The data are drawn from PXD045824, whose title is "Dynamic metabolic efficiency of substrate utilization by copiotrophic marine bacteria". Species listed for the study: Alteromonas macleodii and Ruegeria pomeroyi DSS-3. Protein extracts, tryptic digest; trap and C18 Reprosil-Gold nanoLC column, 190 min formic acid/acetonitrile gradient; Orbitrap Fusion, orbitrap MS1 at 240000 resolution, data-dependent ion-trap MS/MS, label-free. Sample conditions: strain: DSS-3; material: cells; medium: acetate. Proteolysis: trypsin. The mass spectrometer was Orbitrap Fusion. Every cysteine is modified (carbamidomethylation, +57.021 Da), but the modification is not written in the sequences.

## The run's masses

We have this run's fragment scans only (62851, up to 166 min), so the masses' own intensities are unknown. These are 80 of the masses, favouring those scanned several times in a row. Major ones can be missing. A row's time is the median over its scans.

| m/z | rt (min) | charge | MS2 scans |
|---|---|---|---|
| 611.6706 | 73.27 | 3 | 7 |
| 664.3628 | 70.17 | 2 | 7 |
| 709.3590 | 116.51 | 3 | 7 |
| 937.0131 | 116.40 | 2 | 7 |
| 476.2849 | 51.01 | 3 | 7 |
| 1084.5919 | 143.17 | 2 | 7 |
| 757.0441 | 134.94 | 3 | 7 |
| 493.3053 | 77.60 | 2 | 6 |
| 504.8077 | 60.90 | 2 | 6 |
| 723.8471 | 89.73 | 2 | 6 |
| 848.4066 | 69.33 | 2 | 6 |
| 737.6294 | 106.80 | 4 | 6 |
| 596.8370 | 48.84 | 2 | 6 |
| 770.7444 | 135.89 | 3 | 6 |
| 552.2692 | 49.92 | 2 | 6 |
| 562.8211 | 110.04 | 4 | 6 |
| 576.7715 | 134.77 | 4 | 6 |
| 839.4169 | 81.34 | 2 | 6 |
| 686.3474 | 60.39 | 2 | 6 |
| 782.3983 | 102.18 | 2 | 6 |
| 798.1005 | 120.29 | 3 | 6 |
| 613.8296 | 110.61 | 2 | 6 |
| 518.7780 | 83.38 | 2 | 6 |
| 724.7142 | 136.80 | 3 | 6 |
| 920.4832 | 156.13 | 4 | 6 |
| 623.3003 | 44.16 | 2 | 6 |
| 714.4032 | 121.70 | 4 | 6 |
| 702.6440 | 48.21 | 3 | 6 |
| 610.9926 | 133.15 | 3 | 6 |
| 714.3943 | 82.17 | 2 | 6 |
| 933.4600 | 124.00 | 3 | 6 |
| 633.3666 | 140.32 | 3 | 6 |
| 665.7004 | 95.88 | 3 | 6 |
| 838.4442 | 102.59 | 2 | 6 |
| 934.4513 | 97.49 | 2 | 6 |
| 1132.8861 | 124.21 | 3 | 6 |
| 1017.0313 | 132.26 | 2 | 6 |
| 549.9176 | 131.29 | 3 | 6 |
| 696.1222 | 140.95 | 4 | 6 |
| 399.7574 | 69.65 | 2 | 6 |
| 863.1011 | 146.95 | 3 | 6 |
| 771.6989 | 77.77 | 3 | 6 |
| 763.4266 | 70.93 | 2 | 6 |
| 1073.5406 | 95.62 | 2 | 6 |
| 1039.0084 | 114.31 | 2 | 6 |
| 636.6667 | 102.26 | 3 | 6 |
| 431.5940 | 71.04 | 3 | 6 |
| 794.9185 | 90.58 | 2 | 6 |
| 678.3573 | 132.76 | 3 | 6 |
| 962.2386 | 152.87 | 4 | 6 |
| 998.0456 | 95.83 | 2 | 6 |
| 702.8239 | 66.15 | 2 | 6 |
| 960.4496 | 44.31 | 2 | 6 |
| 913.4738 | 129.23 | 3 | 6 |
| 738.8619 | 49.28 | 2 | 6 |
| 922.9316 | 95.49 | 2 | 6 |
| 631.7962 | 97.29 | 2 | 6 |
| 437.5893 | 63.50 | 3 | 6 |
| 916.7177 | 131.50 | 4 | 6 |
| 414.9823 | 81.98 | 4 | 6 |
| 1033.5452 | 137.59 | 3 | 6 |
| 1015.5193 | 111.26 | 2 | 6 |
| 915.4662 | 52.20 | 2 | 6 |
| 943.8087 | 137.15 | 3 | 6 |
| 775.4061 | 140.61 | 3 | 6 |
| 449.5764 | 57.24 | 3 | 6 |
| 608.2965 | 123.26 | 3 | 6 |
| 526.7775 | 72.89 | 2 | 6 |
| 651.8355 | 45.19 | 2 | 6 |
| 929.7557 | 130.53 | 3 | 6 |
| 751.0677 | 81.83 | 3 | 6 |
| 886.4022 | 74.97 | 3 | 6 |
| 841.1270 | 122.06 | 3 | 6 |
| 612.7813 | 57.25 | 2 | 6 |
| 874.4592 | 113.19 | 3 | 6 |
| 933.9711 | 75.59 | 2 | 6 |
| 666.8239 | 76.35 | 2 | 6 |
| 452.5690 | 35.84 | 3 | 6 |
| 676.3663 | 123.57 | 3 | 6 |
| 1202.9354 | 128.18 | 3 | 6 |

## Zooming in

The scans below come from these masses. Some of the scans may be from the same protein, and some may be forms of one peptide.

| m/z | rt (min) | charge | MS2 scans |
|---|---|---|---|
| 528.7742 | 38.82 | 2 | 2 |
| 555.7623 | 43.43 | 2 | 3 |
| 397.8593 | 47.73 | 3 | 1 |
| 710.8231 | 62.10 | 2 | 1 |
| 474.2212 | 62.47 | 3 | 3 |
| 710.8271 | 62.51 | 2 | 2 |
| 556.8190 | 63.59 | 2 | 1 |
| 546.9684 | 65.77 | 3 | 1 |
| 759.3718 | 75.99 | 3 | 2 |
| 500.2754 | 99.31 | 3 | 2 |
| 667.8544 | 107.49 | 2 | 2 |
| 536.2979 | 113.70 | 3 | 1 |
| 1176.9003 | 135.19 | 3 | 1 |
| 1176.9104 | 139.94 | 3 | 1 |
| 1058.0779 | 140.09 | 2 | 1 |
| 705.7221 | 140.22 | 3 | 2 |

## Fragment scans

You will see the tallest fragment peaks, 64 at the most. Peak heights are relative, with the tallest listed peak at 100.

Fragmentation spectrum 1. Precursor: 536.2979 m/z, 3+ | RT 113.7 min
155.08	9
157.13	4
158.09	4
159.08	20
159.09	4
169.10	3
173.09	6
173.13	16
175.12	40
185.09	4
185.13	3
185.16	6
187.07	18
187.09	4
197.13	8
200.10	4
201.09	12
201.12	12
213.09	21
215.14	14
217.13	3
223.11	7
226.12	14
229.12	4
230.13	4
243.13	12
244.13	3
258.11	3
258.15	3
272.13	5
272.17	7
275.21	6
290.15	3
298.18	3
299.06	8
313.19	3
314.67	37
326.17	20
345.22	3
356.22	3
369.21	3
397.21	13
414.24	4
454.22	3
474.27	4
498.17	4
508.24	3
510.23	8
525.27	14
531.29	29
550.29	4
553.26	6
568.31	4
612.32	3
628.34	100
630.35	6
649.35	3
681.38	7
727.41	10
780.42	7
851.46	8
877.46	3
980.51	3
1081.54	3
Explained peaks:
* 175.12 = y1 +R
* 290.15 = y2 +D
* 474.27 = y4 +AL
* 531.29 = y5 +G
* 628.34 = y6 +P
* 314.67 = y6^2+
* 727.41 = y7 +V
* 243.13 = b2 +EL
* 356.22 = b3 +L
* 681.38 = b6 +PDL
* 158.09 = y1-17
* 550.29 = b5-18
* 215.14 = a2
* 155.08 = int(PG)
* 157.13 = int(LA-28)
* 185.09 = int(PD-28)
* 185.13 = int(LA)
* 197.13 = int(VP)
* 200.10 = int(AQ)
* 201.12 = int(DL-28)
* 213.09 = int(PD)
* 226.12 = int(PGA)
* 229.12 = int(DL)
* 313.19 = int(LAQ)
* 326.17 = int(LPD)
* 397.21 = int(PDLA)
* 525.27 = int(PDLAQ)
Best hit: ELLPDLAQVPGALDR [confident, 99%]
Protein: Glucose-6-phosphate 1-dehydrogenase (zwf-1, Q5LRS7)

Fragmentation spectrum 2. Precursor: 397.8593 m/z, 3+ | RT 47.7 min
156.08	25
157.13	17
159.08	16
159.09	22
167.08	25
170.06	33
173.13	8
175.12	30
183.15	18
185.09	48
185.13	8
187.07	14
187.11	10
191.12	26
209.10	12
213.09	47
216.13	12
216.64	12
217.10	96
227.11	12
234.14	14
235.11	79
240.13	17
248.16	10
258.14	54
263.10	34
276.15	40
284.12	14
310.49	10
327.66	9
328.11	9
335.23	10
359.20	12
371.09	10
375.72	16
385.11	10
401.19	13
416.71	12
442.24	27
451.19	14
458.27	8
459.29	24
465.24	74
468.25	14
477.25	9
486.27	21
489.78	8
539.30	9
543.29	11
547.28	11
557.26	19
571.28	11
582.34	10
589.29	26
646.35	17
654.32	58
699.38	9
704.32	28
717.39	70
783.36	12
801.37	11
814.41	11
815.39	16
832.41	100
Explained peaks:
* 276.15 = y2 +EK
* 547.28 = y4 +RD
* 646.35 = y5 +V
* 717.39 = y6 +A
* 359.20 = y6^2+
* 832.41 = y7 +D
* 416.71 = y7^2+
* 465.24 = y8^2+ +P
* 310.49 = y8^3+
* 263.10 = b2 +FD
* 258.14 = y2-18
* 699.38 = y6-18
* 814.41 = y7-18
* 815.39 = y7-17
* 235.11 = a2
* 284.12 = int(PDA)
* 328.11 = int(DPD)
* 442.24 = int(DAVR)
* 654.32 = int(PDAVRD)
Best hit: FDPDAVRDEK [confident, 99%]
Protein: Glucose-6-phosphate 1-dehydrogenase (zwf-1, Q5LRS7)

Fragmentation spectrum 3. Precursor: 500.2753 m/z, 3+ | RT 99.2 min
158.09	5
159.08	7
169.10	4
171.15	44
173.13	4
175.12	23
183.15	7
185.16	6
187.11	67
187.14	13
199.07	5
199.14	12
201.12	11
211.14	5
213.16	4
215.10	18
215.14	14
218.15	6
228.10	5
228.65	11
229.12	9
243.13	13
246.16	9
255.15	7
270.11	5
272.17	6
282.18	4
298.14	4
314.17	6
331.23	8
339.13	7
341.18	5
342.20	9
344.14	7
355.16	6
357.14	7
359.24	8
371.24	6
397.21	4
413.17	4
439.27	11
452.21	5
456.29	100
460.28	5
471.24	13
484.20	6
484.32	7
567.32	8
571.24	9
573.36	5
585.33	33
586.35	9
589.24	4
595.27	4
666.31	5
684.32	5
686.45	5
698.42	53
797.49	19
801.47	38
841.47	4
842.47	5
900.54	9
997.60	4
Explained peaks:
* 175.12 = y1 +R
* 246.16 = y2 +A
* 359.24 = y3 +L
* 456.29 = y4 +P
* 228.65 = y4^2+
* 585.33 = y5 +E
* 698.42 = y6 +I
* 797.49 = y7 +V
* 997.60 = y9 +SL
* 215.10 = b2 +DV
* 344.14 = b3 +E
* 589.24 = b6 +SAS
* 158.09 = y1-17
* 439.27 = y4-17
* 567.32 = y5-18
* 413.17 = b4-18
* 484.20 = b5-18
* 571.24 = b6-18
* 684.32 = b7-18
* 187.11 = a2
* 159.08 = int(SA)
* 173.13 = int(SL-28)
* 183.15 = int(PL-28)
* 185.16 = int(LV-28)
* 201.12 = int(SL)
* 211.14 = int(PL)
* 213.16 = int(LV)
* 215.14 = int(IE-28)
* 229.12 = int(VE)
* 243.13 = int(IE)
* 282.18 = int(PLA)
* 342.20 = int(VIE)
Best hit: DVESASLVIEPLAR [confident, 99%]
Protein: Peptide/opine/nickel uptake family ABC transporter, periplasmic substrate-binding protein (SPO2814, Q5LPN4)

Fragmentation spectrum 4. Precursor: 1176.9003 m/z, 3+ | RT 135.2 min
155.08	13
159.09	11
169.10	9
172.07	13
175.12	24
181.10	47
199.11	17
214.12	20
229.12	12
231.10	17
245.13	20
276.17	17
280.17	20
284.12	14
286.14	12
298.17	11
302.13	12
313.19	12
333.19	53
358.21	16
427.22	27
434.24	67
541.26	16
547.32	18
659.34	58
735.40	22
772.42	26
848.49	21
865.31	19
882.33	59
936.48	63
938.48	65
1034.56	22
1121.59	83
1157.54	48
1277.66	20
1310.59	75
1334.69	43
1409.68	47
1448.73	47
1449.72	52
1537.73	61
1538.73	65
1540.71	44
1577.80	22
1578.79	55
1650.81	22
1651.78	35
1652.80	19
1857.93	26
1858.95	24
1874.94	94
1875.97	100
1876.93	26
Explained peaks:
* 333.19 = y2 +WK
* 434.24 = y3 +T
* 547.32 = y4 +I
* 735.40 = y6 +TS
* 848.49 = y7 +L
* 1034.56 = y9 +AD
* 1121.59 = y10 +S
* 1277.66 = y12 +GV
* 1334.69 = y13 +G
* 1448.73 = y14 +N
* 1577.80 = y15 +E
* 1874.94 = y18 +PTV
* 882.33 = b8
* 1310.59 = b12
* 659.34 = y13-17^2+
* 1857.93 = y18-17
* 865.31 = b8-17
* 172.07 = int(NG)
* 181.10 = int(PT-18)
* 199.11 = int(PT)
* 214.12 = int(GGV)
* 229.12 = int(VE)
* 231.10 = int(TE)
* 245.13 = int(PF)
* 280.17 = int(PTV-18)
* 284.12 = int(ATE-18)
* 298.17 = int(PTV)
* 302.13 = int(ATE)
* 358.21 = int(PFL)
* 427.22 = int(PTVE)
* 541.26 = int(PTVEN)
* 159.09 = imm(W)
* 1449.72 = y14 13C
Best hit: YDENGGM[Oxidation]VPFLATEIPTVENGGVSADLTSITWK selected as M+1 [leaning, 75%]; alternatively YDENGGM[Oxidation]VPFLATEIPTVEN[Deamidated]GGVSADLTSITWK [doubtful, 15%]
Deamidation and a 13C precursor both add about 1 Da.
Protein: Peptide/opine/nickel uptake family ABC transporter, periplasmic substrate-binding protein (SPO2814, Q5LPN4)

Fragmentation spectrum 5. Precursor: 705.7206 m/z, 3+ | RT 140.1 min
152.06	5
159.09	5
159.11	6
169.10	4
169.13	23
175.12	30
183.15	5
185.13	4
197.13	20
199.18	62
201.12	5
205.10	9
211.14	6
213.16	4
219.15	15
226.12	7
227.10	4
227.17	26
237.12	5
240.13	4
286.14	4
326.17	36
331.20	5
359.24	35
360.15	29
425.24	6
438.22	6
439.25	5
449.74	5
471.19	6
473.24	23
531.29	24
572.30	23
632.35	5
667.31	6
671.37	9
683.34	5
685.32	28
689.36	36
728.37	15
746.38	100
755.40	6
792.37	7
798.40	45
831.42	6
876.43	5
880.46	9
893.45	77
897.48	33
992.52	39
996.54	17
Explained peaks:
* 175.12 = y1 +R
* 359.24 = y3 +LA
* 531.29 = y5 +GD
* 689.36 = y7 +GT
* 746.38 = y8 +G
* 893.45 = y9 +F
* 992.52 = y10 +V
* 227.17 = b2 +II
* 728.37 = y8-18
* 438.22 = y9-18^2+
* 199.18 = a2
* 169.13 = int(PV-28)
* 183.15 = int(IP-28)
* 185.13 = int(LA)
* 197.13 = int(PV)
* 205.10 = int(FG)
* 211.14 = int(IP)
* 213.16 = int(LV)
* 227.10 = int(EP)
* 286.14 = int(GDL)
* 326.17 = int(PVE)
* 360.15 = int(PFD)
* 439.25 = int(IPVE)
* 473.24 = int(VEPF)
* 572.30 = int(PFDLV)
* 685.32 = int(PVEPFD)
Best hit: IIPVEPFDLVVFGGTGDLAR [fairly confident, 90%]
Protein: Glucose-6-phosphate 1-dehydrogenase (zwf-1, Q5LRS7)

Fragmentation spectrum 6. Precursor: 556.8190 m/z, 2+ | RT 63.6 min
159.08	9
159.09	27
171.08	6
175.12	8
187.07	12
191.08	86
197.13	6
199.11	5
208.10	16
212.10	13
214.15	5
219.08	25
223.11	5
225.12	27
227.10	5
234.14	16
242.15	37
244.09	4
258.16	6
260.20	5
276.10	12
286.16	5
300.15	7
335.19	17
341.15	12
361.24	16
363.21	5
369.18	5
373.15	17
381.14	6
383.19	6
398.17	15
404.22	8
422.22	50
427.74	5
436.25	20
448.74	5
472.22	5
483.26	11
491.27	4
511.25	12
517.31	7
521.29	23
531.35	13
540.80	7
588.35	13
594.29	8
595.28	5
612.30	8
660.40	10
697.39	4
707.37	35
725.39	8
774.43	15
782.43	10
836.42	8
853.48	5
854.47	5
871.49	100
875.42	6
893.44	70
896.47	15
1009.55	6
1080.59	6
Explained peaks:
* 260.20 = y2 +LK
* 361.24 = y3 +T
* 531.35 = y5 +GI
* 660.40 = y6 +E
* 774.43 = y7 +N
* 871.49 = y8 +P
* 436.25 = y8^2+
* 242.15 = b2 +LQ
* 853.48 = y8-18
* 427.74 = y8-17^2+
* 491.27 = y9-18^2+
* 225.12 = b2-17
* 836.42 = b8-17
* 214.15 = a2
* 300.15 = int(EGI)
* 341.15 = int(PNE)
* 398.17 = int(PNEG)
* 511.25 = int(PNEGI)
* 612.30 = int(PNEGIT)
Best hit: LQPNEGITLK [confident, 99%]
Protein: Glucose-6-phosphate 1-dehydrogenase (zwf-1, Q5LRS7)
Another precursor seems to contribute: ASQGEIALNGHALQTR, 3+, precursor 555.96. Ions: b2 159.08, y1 175.12, y4 517.31, y5 588.35, y7 782.43, y8 896.47, y9 1009.55, y10 1080.59

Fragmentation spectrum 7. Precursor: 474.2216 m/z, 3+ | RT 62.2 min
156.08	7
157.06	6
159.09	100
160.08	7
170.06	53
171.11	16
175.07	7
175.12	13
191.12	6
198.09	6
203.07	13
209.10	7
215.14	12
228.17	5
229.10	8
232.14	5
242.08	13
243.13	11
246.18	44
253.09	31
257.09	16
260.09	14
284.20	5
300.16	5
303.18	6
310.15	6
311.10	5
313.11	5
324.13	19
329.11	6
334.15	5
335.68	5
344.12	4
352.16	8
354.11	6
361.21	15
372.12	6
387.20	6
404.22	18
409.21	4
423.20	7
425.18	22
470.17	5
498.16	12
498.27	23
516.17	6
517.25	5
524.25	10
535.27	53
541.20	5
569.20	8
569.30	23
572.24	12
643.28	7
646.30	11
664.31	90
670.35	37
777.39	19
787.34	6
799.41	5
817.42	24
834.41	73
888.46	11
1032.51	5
Explained peaks:
* 246.18 = y2 +VK
* 361.21 = y3 +D
* 498.27 = y4 +H
* 569.30 = y5 +A
* 670.35 = y6 +T
* 335.68 = y6^2+
* 817.42 = y7 +F
* 409.21 = y7^2+
* 888.46 = y8 +A
* 1032.51 = y10 +GS
* 228.17 = y2-18
* 799.41 = y7-18
* 242.08 = int(SDG-18)
* 260.09 = int(SDG)
* 310.15 = int(TAH)
* 324.13 = int(AHD)
* 352.16 = int(HDV)
* 423.20 = int(AHDV)
* 425.18 = int(TAHD)
* 159.09 = imm(W)
Best hit: WSDGSAFTAHDVK [confident, 99%]
Protein: Peptide/opine/nickel uptake family ABC transporter, periplasmic substrate-binding protein (SPO2814, Q5LPN4)
Another precursor seems to contribute: LGIEMTQR, 2+, precursor 474.25. Ions: b2 171.11, y1 175.12, b3 284.20, y2 303.18, y3 404.22, y4 535.27, y5 664.31, y6 777.39, y7 834.41

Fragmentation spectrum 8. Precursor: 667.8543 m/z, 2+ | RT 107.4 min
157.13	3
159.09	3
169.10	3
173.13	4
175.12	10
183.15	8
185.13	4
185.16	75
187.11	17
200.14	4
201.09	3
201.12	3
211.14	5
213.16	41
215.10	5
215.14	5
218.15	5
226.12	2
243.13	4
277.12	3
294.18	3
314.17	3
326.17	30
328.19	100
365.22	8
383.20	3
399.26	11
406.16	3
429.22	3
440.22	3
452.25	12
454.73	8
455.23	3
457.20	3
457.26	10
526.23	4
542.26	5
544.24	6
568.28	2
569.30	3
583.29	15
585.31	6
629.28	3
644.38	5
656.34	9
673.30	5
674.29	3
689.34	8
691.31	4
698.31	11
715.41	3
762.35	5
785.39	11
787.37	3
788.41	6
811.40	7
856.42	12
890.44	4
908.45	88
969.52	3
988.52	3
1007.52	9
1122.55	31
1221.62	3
Explained peaks:
* 218.15 = y2 +AK
* 365.22 = y3 +F
* 452.25 = y4 +S
* 583.29 = y5 +M
* 698.31 = y6 +D
* 811.40 = y7 +L
* 908.45 = y8 +P
* 454.73 = y8^2+
* 1007.52 = y9 +V
* 1122.55 = y10 +D
* 1221.62 = y11 +V
* 213.16 = b2 +LV
* 328.19 = b3 +D
* 200.14 = y2-18
* 201.12 = y2-17
* 890.44 = y8-18
* 185.16 = a2
* 183.15 = int(PL-28)
* 187.11 = int(VD-28)
* 211.14 = int(PL)
* 215.10 = int(VD)
* 326.17 = int(PLD)
* 544.24 = int(PLDMS)
* 691.31 = int(PLDMSF)
Best hit: LVDVPLDMSFAK [confident, 99%]
Protein: Glucose-6-phosphate 1-dehydrogenase (zwf-1, Q5LRS7)

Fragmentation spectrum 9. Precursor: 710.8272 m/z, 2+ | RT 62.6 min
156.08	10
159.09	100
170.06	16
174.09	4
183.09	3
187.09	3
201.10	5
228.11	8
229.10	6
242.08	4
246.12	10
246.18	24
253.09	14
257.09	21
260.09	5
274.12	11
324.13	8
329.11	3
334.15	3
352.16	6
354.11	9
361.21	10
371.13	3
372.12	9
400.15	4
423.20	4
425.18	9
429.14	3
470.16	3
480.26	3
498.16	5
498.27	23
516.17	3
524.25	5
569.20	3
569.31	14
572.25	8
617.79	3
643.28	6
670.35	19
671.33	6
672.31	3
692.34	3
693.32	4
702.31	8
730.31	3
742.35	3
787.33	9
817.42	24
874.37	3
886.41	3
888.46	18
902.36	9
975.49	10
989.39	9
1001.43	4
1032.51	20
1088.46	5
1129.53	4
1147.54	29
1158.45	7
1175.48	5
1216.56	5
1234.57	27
The same neutral mass as scan 7, in a different charge state and at about the same time. Recurring here: that scan's y2, y3, y4, y5, y6, y7, y8 and y10.
Explained peaks:
* 246.18 = y2 +VK
* 361.21 = y3 +D
* 498.27 = y4 +H
* 569.31 = y5 +A
* 670.35 = y6 +T
* 817.42 = y7 +F
* 888.46 = y8 +A
* 975.49 = y9 +S
* 1032.51 = y10 +G
* 1147.54 = y11 +D
* 1234.57 = y12 +S
* 617.79 = y12^2+
* 274.12 = b2 +WS
* 1175.48 = b11
* 480.26 = y4-18
* 1129.53 = y11-18
* 1216.56 = y12-18
* 371.13 = b3-18
* 246.12 = a2
* 702.31 = precursor-17^2+
* 242.08 = int(SDG-18)
* 253.09 = int(HD)
* 260.09 = int(SDG)
* 324.13 = int(AHD)
* 352.16 = int(HDV)
* 423.20 = int(AHDV)
* 425.18 = int(TAHD)
* 159.09 = imm(W)
Best hit: WSDGSAFTAHDVK [confident, 99%]
Protein: Peptide/opine/nickel uptake family ABC transporter, periplasmic substrate-binding protein (SPO2814, Q5LPN4)

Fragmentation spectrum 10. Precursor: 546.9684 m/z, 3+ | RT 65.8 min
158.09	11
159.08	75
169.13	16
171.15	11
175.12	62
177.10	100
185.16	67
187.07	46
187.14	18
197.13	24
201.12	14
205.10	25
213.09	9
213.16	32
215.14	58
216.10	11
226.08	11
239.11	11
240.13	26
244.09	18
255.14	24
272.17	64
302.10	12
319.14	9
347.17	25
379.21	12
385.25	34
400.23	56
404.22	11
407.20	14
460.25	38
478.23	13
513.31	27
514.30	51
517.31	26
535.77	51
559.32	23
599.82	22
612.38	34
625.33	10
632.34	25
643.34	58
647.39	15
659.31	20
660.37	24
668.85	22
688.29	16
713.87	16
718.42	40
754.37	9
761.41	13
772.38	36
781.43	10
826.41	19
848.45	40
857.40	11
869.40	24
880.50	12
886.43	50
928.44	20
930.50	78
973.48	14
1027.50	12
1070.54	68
Explained peaks:
* 175.12 = y1 +R
* 404.22 = y4 +ASA
* 517.31 = y5 +L
* 632.34 = y6 +D
* 826.41 = y8 +GH
* 973.48 = y9 +F
* 1070.54 = y10 +P
* 535.77 = y10^2+
* 599.82 = y11^2+ +K
* 713.87 = y13^2+ +VE
* 213.16 = b2 +IV
* 158.09 = y1-17
* 185.16 = a2
Best hit: IVVEKPFGHDLASAR [confident, 99%]
Protein: Glucose-6-phosphate 1-dehydrogenase (zwf-1, Q5LRS7)
Another precursor seems to contribute: DADPATHPDAPYVIR, 3+, precursor 546.60. Ions: b2 187.07, b3 302.10, y5 647.39, y6 718.42, y8 930.50

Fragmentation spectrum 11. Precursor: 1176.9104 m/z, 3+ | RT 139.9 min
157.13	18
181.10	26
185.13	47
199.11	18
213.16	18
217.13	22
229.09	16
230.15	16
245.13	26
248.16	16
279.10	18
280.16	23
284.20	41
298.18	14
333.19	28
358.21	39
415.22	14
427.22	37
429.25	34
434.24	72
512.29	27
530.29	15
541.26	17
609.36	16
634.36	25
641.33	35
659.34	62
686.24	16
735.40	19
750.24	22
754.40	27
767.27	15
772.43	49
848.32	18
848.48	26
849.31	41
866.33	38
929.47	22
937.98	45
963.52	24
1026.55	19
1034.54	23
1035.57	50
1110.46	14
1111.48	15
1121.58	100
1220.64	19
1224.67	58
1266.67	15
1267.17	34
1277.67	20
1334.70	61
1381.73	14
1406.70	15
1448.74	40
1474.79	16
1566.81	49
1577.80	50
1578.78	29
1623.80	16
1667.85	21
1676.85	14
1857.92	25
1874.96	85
Explained peaks:
* 333.19 = y2 +WK
* 434.24 = y3 +T
* 634.36 = y5 +SI
* 735.40 = y6 +T
* 848.48 = y7 +L
* 963.52 = y8 +D
* 1034.54 = y9 +A
* 1121.58 = y10 +S
* 1220.64 = y11 +V
* 1277.67 = y12 +G
* 1334.70 = y13 +G
* 1448.74 = y14 +N
* 1577.80 = y15 +E
* 1676.85 = y16 +V
* 1874.96 = y18 +PT
* 937.98 = y18^2+
* 279.10 = b2 +YD
* 767.27 = b7
* 866.33 = b8 +V
* 530.29 = y4-17
* 659.34 = y13-17^2+
* 1857.92 = y18-17
* 929.47 = y18-17^2+
* 1266.67 = y24-17^2+
* 750.24 = b7-17
* 848.32 = b8-18
* 849.31 = b8-17
* 157.13 = int(LA-28)
* 181.10 = int(PT-18)
* 185.13 = int(LA)
* 199.11 = int(PT)
* 229.09 = int(NGG)
* 280.16 = int(PTV-18)
* 298.18 = int(PTV)
* 427.22 = int(PTVE)
* 541.26 = int(PTVEN)
* 1267.17 = y24-17^2+ 13C
Best hit: YDENGGMVP[Oxidation]FLATEIPTVENGGVSADLTSITWK selected as M+1 [fairly confident, 90%]
Protein: Peptide/opine/nickel uptake family ABC transporter, periplasmic substrate-binding protein (SPO2814, Q5LPN4)

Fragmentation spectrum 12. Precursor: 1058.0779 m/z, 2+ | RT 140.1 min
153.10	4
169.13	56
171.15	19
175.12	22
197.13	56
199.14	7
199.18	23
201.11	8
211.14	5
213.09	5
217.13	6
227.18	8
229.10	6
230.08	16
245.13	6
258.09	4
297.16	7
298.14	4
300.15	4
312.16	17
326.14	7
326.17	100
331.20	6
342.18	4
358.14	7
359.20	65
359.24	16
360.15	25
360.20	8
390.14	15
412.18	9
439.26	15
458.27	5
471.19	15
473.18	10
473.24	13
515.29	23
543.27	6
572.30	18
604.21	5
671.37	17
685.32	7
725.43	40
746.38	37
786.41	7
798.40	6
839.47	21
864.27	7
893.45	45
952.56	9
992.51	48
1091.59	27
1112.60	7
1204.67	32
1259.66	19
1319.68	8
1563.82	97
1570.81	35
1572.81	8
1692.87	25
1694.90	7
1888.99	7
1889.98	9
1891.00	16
The same neutral mass as scan 5, in a different charge state and at about the same time. Shared peaks include scan 5's b2, y1, y3, y8, y9 and y10.
Explained peaks:
* 175.12 = y1 +R
* 359.24 = y3 +LA
* 746.38 = y8
* 893.45 = y9 +F
* 992.51 = y10 +V
* 1091.59 = y11 +V
* 1204.67 = y12 +L
* 1563.82 = y15 +PFD
* 1692.87 = y16 +E
* 1888.99 = y18 +PV
* 227.18 = b2 +II
* 199.18 = a2
* 300.15 = int(DLA)
* 326.17 = int(PVE)
* 360.15 = int(PFD)
* 439.26 = int(IPVE)
* 473.24 = int(VEPF)
* 685.32 = int(PVEPFD)
* 1889.98 = y18 13C
* 1891.00 = y18 13C2
Best hit: IIPVEPFDLVVFGGTGDLAR [confident, 99%]
Protein: Glucose-6-phosphate 1-dehydrogenase (zwf-1, Q5LRS7)

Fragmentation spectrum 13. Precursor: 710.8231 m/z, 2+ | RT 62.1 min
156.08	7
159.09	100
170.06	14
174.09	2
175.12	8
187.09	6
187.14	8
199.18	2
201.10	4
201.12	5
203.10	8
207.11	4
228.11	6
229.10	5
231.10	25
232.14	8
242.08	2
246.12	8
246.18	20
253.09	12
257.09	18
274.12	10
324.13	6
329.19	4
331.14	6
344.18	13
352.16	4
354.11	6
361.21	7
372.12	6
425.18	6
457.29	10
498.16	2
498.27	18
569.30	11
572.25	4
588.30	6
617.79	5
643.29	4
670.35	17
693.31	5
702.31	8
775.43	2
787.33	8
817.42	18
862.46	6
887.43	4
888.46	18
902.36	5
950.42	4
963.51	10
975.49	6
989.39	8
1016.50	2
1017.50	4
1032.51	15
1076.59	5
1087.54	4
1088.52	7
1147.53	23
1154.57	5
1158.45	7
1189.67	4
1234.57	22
Same precursor as scan 9. Recurring here: that scan's y6, y7, y8, y9, y10, y11, y12 and y12^2+.
Explained peaks:
* 246.18 = y2 +VK
* 361.21 = y3 +D
* 498.27 = y4 +H
* 569.30 = y5 +A
* 670.35 = y6 +T
* 817.42 = y7 +F
* 888.46 = y8 +A
* 975.49 = y9 +S
* 1032.51 = y10 +G
* 1147.53 = y11 +D
* 1234.57 = y12 +S
* 617.79 = y12^2+
* 274.12 = b2 +WS
* 344.18 = y3-17
* 246.12 = a2
* 702.31 = precursor-17^2+
* 253.09 = int(HD)
* 324.13 = int(AHD)
* 352.16 = int(HDV)
* 425.18 = int(TAHD)
* 159.09 = imm(W)
Best hit: WSDGSAFTAHDVK [fairly confident, 90%]
Protein: Peptide/opine/nickel uptake family ABC transporter, periplasmic substrate-binding protein (SPO2814, Q5LPN4)

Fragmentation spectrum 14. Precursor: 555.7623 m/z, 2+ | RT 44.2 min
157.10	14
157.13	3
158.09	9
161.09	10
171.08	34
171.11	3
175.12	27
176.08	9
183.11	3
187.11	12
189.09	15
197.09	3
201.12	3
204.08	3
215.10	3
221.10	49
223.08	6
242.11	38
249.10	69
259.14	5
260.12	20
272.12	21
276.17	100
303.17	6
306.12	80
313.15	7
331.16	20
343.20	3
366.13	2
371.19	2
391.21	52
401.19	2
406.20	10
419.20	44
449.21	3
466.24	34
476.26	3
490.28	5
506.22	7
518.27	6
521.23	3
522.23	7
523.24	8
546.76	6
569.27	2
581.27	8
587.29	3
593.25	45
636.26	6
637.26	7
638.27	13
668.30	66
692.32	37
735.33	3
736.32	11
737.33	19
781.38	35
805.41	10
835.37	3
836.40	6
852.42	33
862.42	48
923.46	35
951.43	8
Explained peaks:
* 175.12 = y1 +R
* 276.17 = y2 +T
* 506.22 = y4 +DD
* 593.25 = y5 +S
* 692.32 = y6 +V
* 805.41 = y7 +L
* 862.42 = y8 +G
* 249.10 = b2 +[Gln->pyro-Glu]-QH
* 306.12 = b3 +G
* 419.20 = b4 +L
* 518.27 = b5 +V
* 158.09 = y1-17
* 259.14 = y2-17
* 401.19 = b4-18
* 587.29 = b6-18
* 221.10 = a2
* 391.21 = a4
* 490.28 = a5
* 546.76 = precursor-18^2+
* 171.11 = int(GL)
* 187.11 = int(VS)
Best hit: [Gln->pyro-Glu]-QHGLVSDDTR [confident, 99%]
Protein: Glucose-6-phosphate 1-dehydrogenase (zwf-1, Q5LRS7)
Another precursor seems to contribute: STAAISDYQR, 2+, precursor 556.27. Ions: b2 189.09, b3 260.12, b4 331.16, y3 466.24, y4 581.27, y5 668.30, y6 781.38, y7 852.42, y8 923.46

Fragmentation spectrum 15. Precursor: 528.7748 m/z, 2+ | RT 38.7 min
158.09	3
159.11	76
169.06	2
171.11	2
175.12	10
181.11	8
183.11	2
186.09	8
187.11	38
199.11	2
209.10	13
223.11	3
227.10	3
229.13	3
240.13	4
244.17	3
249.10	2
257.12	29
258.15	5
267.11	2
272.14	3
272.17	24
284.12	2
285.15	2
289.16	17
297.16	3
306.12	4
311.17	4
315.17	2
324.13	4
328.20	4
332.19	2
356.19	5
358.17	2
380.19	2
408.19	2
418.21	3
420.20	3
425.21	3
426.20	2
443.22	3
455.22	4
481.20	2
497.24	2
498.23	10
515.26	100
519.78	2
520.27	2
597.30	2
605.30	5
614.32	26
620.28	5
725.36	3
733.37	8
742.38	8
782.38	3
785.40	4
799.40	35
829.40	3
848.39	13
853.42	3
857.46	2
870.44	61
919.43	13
Explained peaks:
* 175.12 = y1 +R
* 289.16 = y3 +GG
* 418.21 = y4 +E
* 515.26 = y5 +P
* 614.32 = y6 +V
* 742.38 = y7 +Q
* 799.40 = y8 +G
* 870.44 = y9 +A
* 187.11 = b2 +SV
* 258.15 = b3 +A
* 315.17 = b4 +G
* 443.22 = b5 +Q
* 158.09 = y1-17
* 272.14 = y3-17
* 497.24 = y5-18
* 498.23 = y5-17
* 597.30 = y6-17
* 725.36 = y7-17
* 782.38 = y8-17
* 853.42 = y9-17
* 240.13 = b3-18
* 297.16 = b4-18
* 425.21 = b5-18
* 426.20 = b5-17
* 159.11 = a2
* 171.11 = int(VA)
* 186.09 = int(GQ)
* 199.11 = int(PE-28)
* 227.10 = int(PE)
* 257.12 = int(AGQ)
* 284.12 = int(PEG)
* 285.15 = int(GQV)
* 356.19 = int(VAGQ)
Best hit: SVAGQVPEGGR [confident, 99%]
Protein: Glucose-6-phosphate 1-dehydrogenase (zwf-1, Q5LRS7)
Another precursor seems to contribute: HADIAEMNR, 2+, precursor 528.75. Ions: b2 209.10, b3 324.13, y3 420.20, y5 620.28, y6 733.37, y7 848.39, y8 919.43

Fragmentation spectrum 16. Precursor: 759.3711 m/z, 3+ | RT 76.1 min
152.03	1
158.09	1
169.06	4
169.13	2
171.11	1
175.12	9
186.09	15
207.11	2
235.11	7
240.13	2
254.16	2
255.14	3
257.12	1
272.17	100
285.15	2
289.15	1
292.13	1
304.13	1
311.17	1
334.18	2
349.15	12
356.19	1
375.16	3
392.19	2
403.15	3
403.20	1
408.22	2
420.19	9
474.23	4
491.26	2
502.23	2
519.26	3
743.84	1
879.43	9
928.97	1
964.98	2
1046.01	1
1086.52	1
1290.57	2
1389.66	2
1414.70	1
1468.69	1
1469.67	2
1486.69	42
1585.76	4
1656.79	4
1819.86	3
Explained peaks:
* 175.12 = y1 +R
* 272.17 = y2 +P
* 879.43 = y17^2+
* 928.97 = y18^2+ +V
* 1046.01 = y20^2+ +YA
* 186.09 = b2 +GQ
* 349.15 = b3 +Y
* 420.19 = b4 +A
* 519.26 = b5 +V
* 254.16 = y2-18
* 255.14 = y2-17
* 1486.69 = y14-18
* 169.06 = b2-17
* 502.23 = b5-17
* 158.09 = a2
* 392.19 = a4
* 491.26 = a5
* 171.11 = int(AV)
* 207.11 = int(YA-28)
* 235.11 = int(YA)
* 285.15 = int(VGQ)
* 292.13 = int(QY)
* 311.17 = int(PVGG)
* 334.18 = int(YAV)
Best hit: GQYAVPVGGVGQGYRDEVGDPR [fairly confident, 90%]
Protein: Glucose-6-phosphate 1-dehydrogenase (zwf-1, Q5LRS7)

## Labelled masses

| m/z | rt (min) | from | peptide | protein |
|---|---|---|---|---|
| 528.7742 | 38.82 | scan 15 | SVAGQVPEGGR | zwf-1 |
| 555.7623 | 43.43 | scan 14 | [Gln->pyro-Glu]-QHGLVSDDTR | zwf-1 |
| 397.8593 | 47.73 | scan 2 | FDPDAVRDEK | zwf-1 |
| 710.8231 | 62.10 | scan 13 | WSDGSAFTAHDVK | Peptide/opine/nickel uptake family ABC transporter, periplasmic substrate-binding protein (Q5LPN4) |
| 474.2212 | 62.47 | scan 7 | WSDGSAFTAHDVK | Peptide/opine/nickel uptake family ABC transporter, periplasmic substrate-binding protein (Q5LPN4) |
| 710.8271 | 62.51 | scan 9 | WSDGSAFTAHDVK | Peptide/opine/nickel uptake family ABC transporter, periplasmic substrate-binding protein (Q5LPN4) |
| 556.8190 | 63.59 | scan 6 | LQPNEGITLK | zwf-1 |
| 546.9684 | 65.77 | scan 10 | IVVEKPFGHDLASAR | zwf-1 |
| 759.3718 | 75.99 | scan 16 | GQYAVPVGGVGQGYRDEVGDPR | zwf-1 |
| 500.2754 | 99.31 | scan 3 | DVESASLVIEPLAR | Peptide/opine/nickel uptake family ABC transporter, periplasmic substrate-binding protein (Q5LPN4) |
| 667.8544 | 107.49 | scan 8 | LVDVPLDMSFAK | zwf-1 |
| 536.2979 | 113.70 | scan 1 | ELLPDLAQVPGALDR | zwf-1 |
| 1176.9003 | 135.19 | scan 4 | YDENGGM[Oxidation]VPFLATEIPTVENGGVSADLTSITWK selected as M+1 (uncertain) | Peptide/opine/nickel uptake family ABC transporter, periplasmic substrate-binding protein (Q5LPN4) |
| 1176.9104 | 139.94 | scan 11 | YDENGGMVP[Oxidation]FLATEIPTVENGGVSADLTSITWK selected as M+1 | Peptide/opine/nickel uptake family ABC transporter, periplasmic substrate-binding protein (Q5LPN4) |
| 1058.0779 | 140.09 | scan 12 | IIPVEPFDLVVFGGTGDLAR | zwf-1 |
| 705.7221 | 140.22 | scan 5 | IIPVEPFDLVVFGGTGDLAR | zwf-1 |

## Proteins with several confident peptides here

- Scans 1, 2, 5, 6, 8, 10, 12, 14, 15 and 16: 9 peptides of Glucose-6-phosphate 1-dehydrogenase (zwf-1, Q5LRS7). These scans cover residues 5-24, 35-45, 69-83, 133-157, 255-264, 282-303, 368-377 and 390-401 of its 485 residues.
- Scans 3, 4, 7, 9, 11 and 13: 3 peptides of Peptide/opine/nickel uptake family ABC transporter, periplasmic substrate-binding protein (SPO2814, Q5LPN4). These scans cover residues 58-104 and 111-123 of its 573 residues.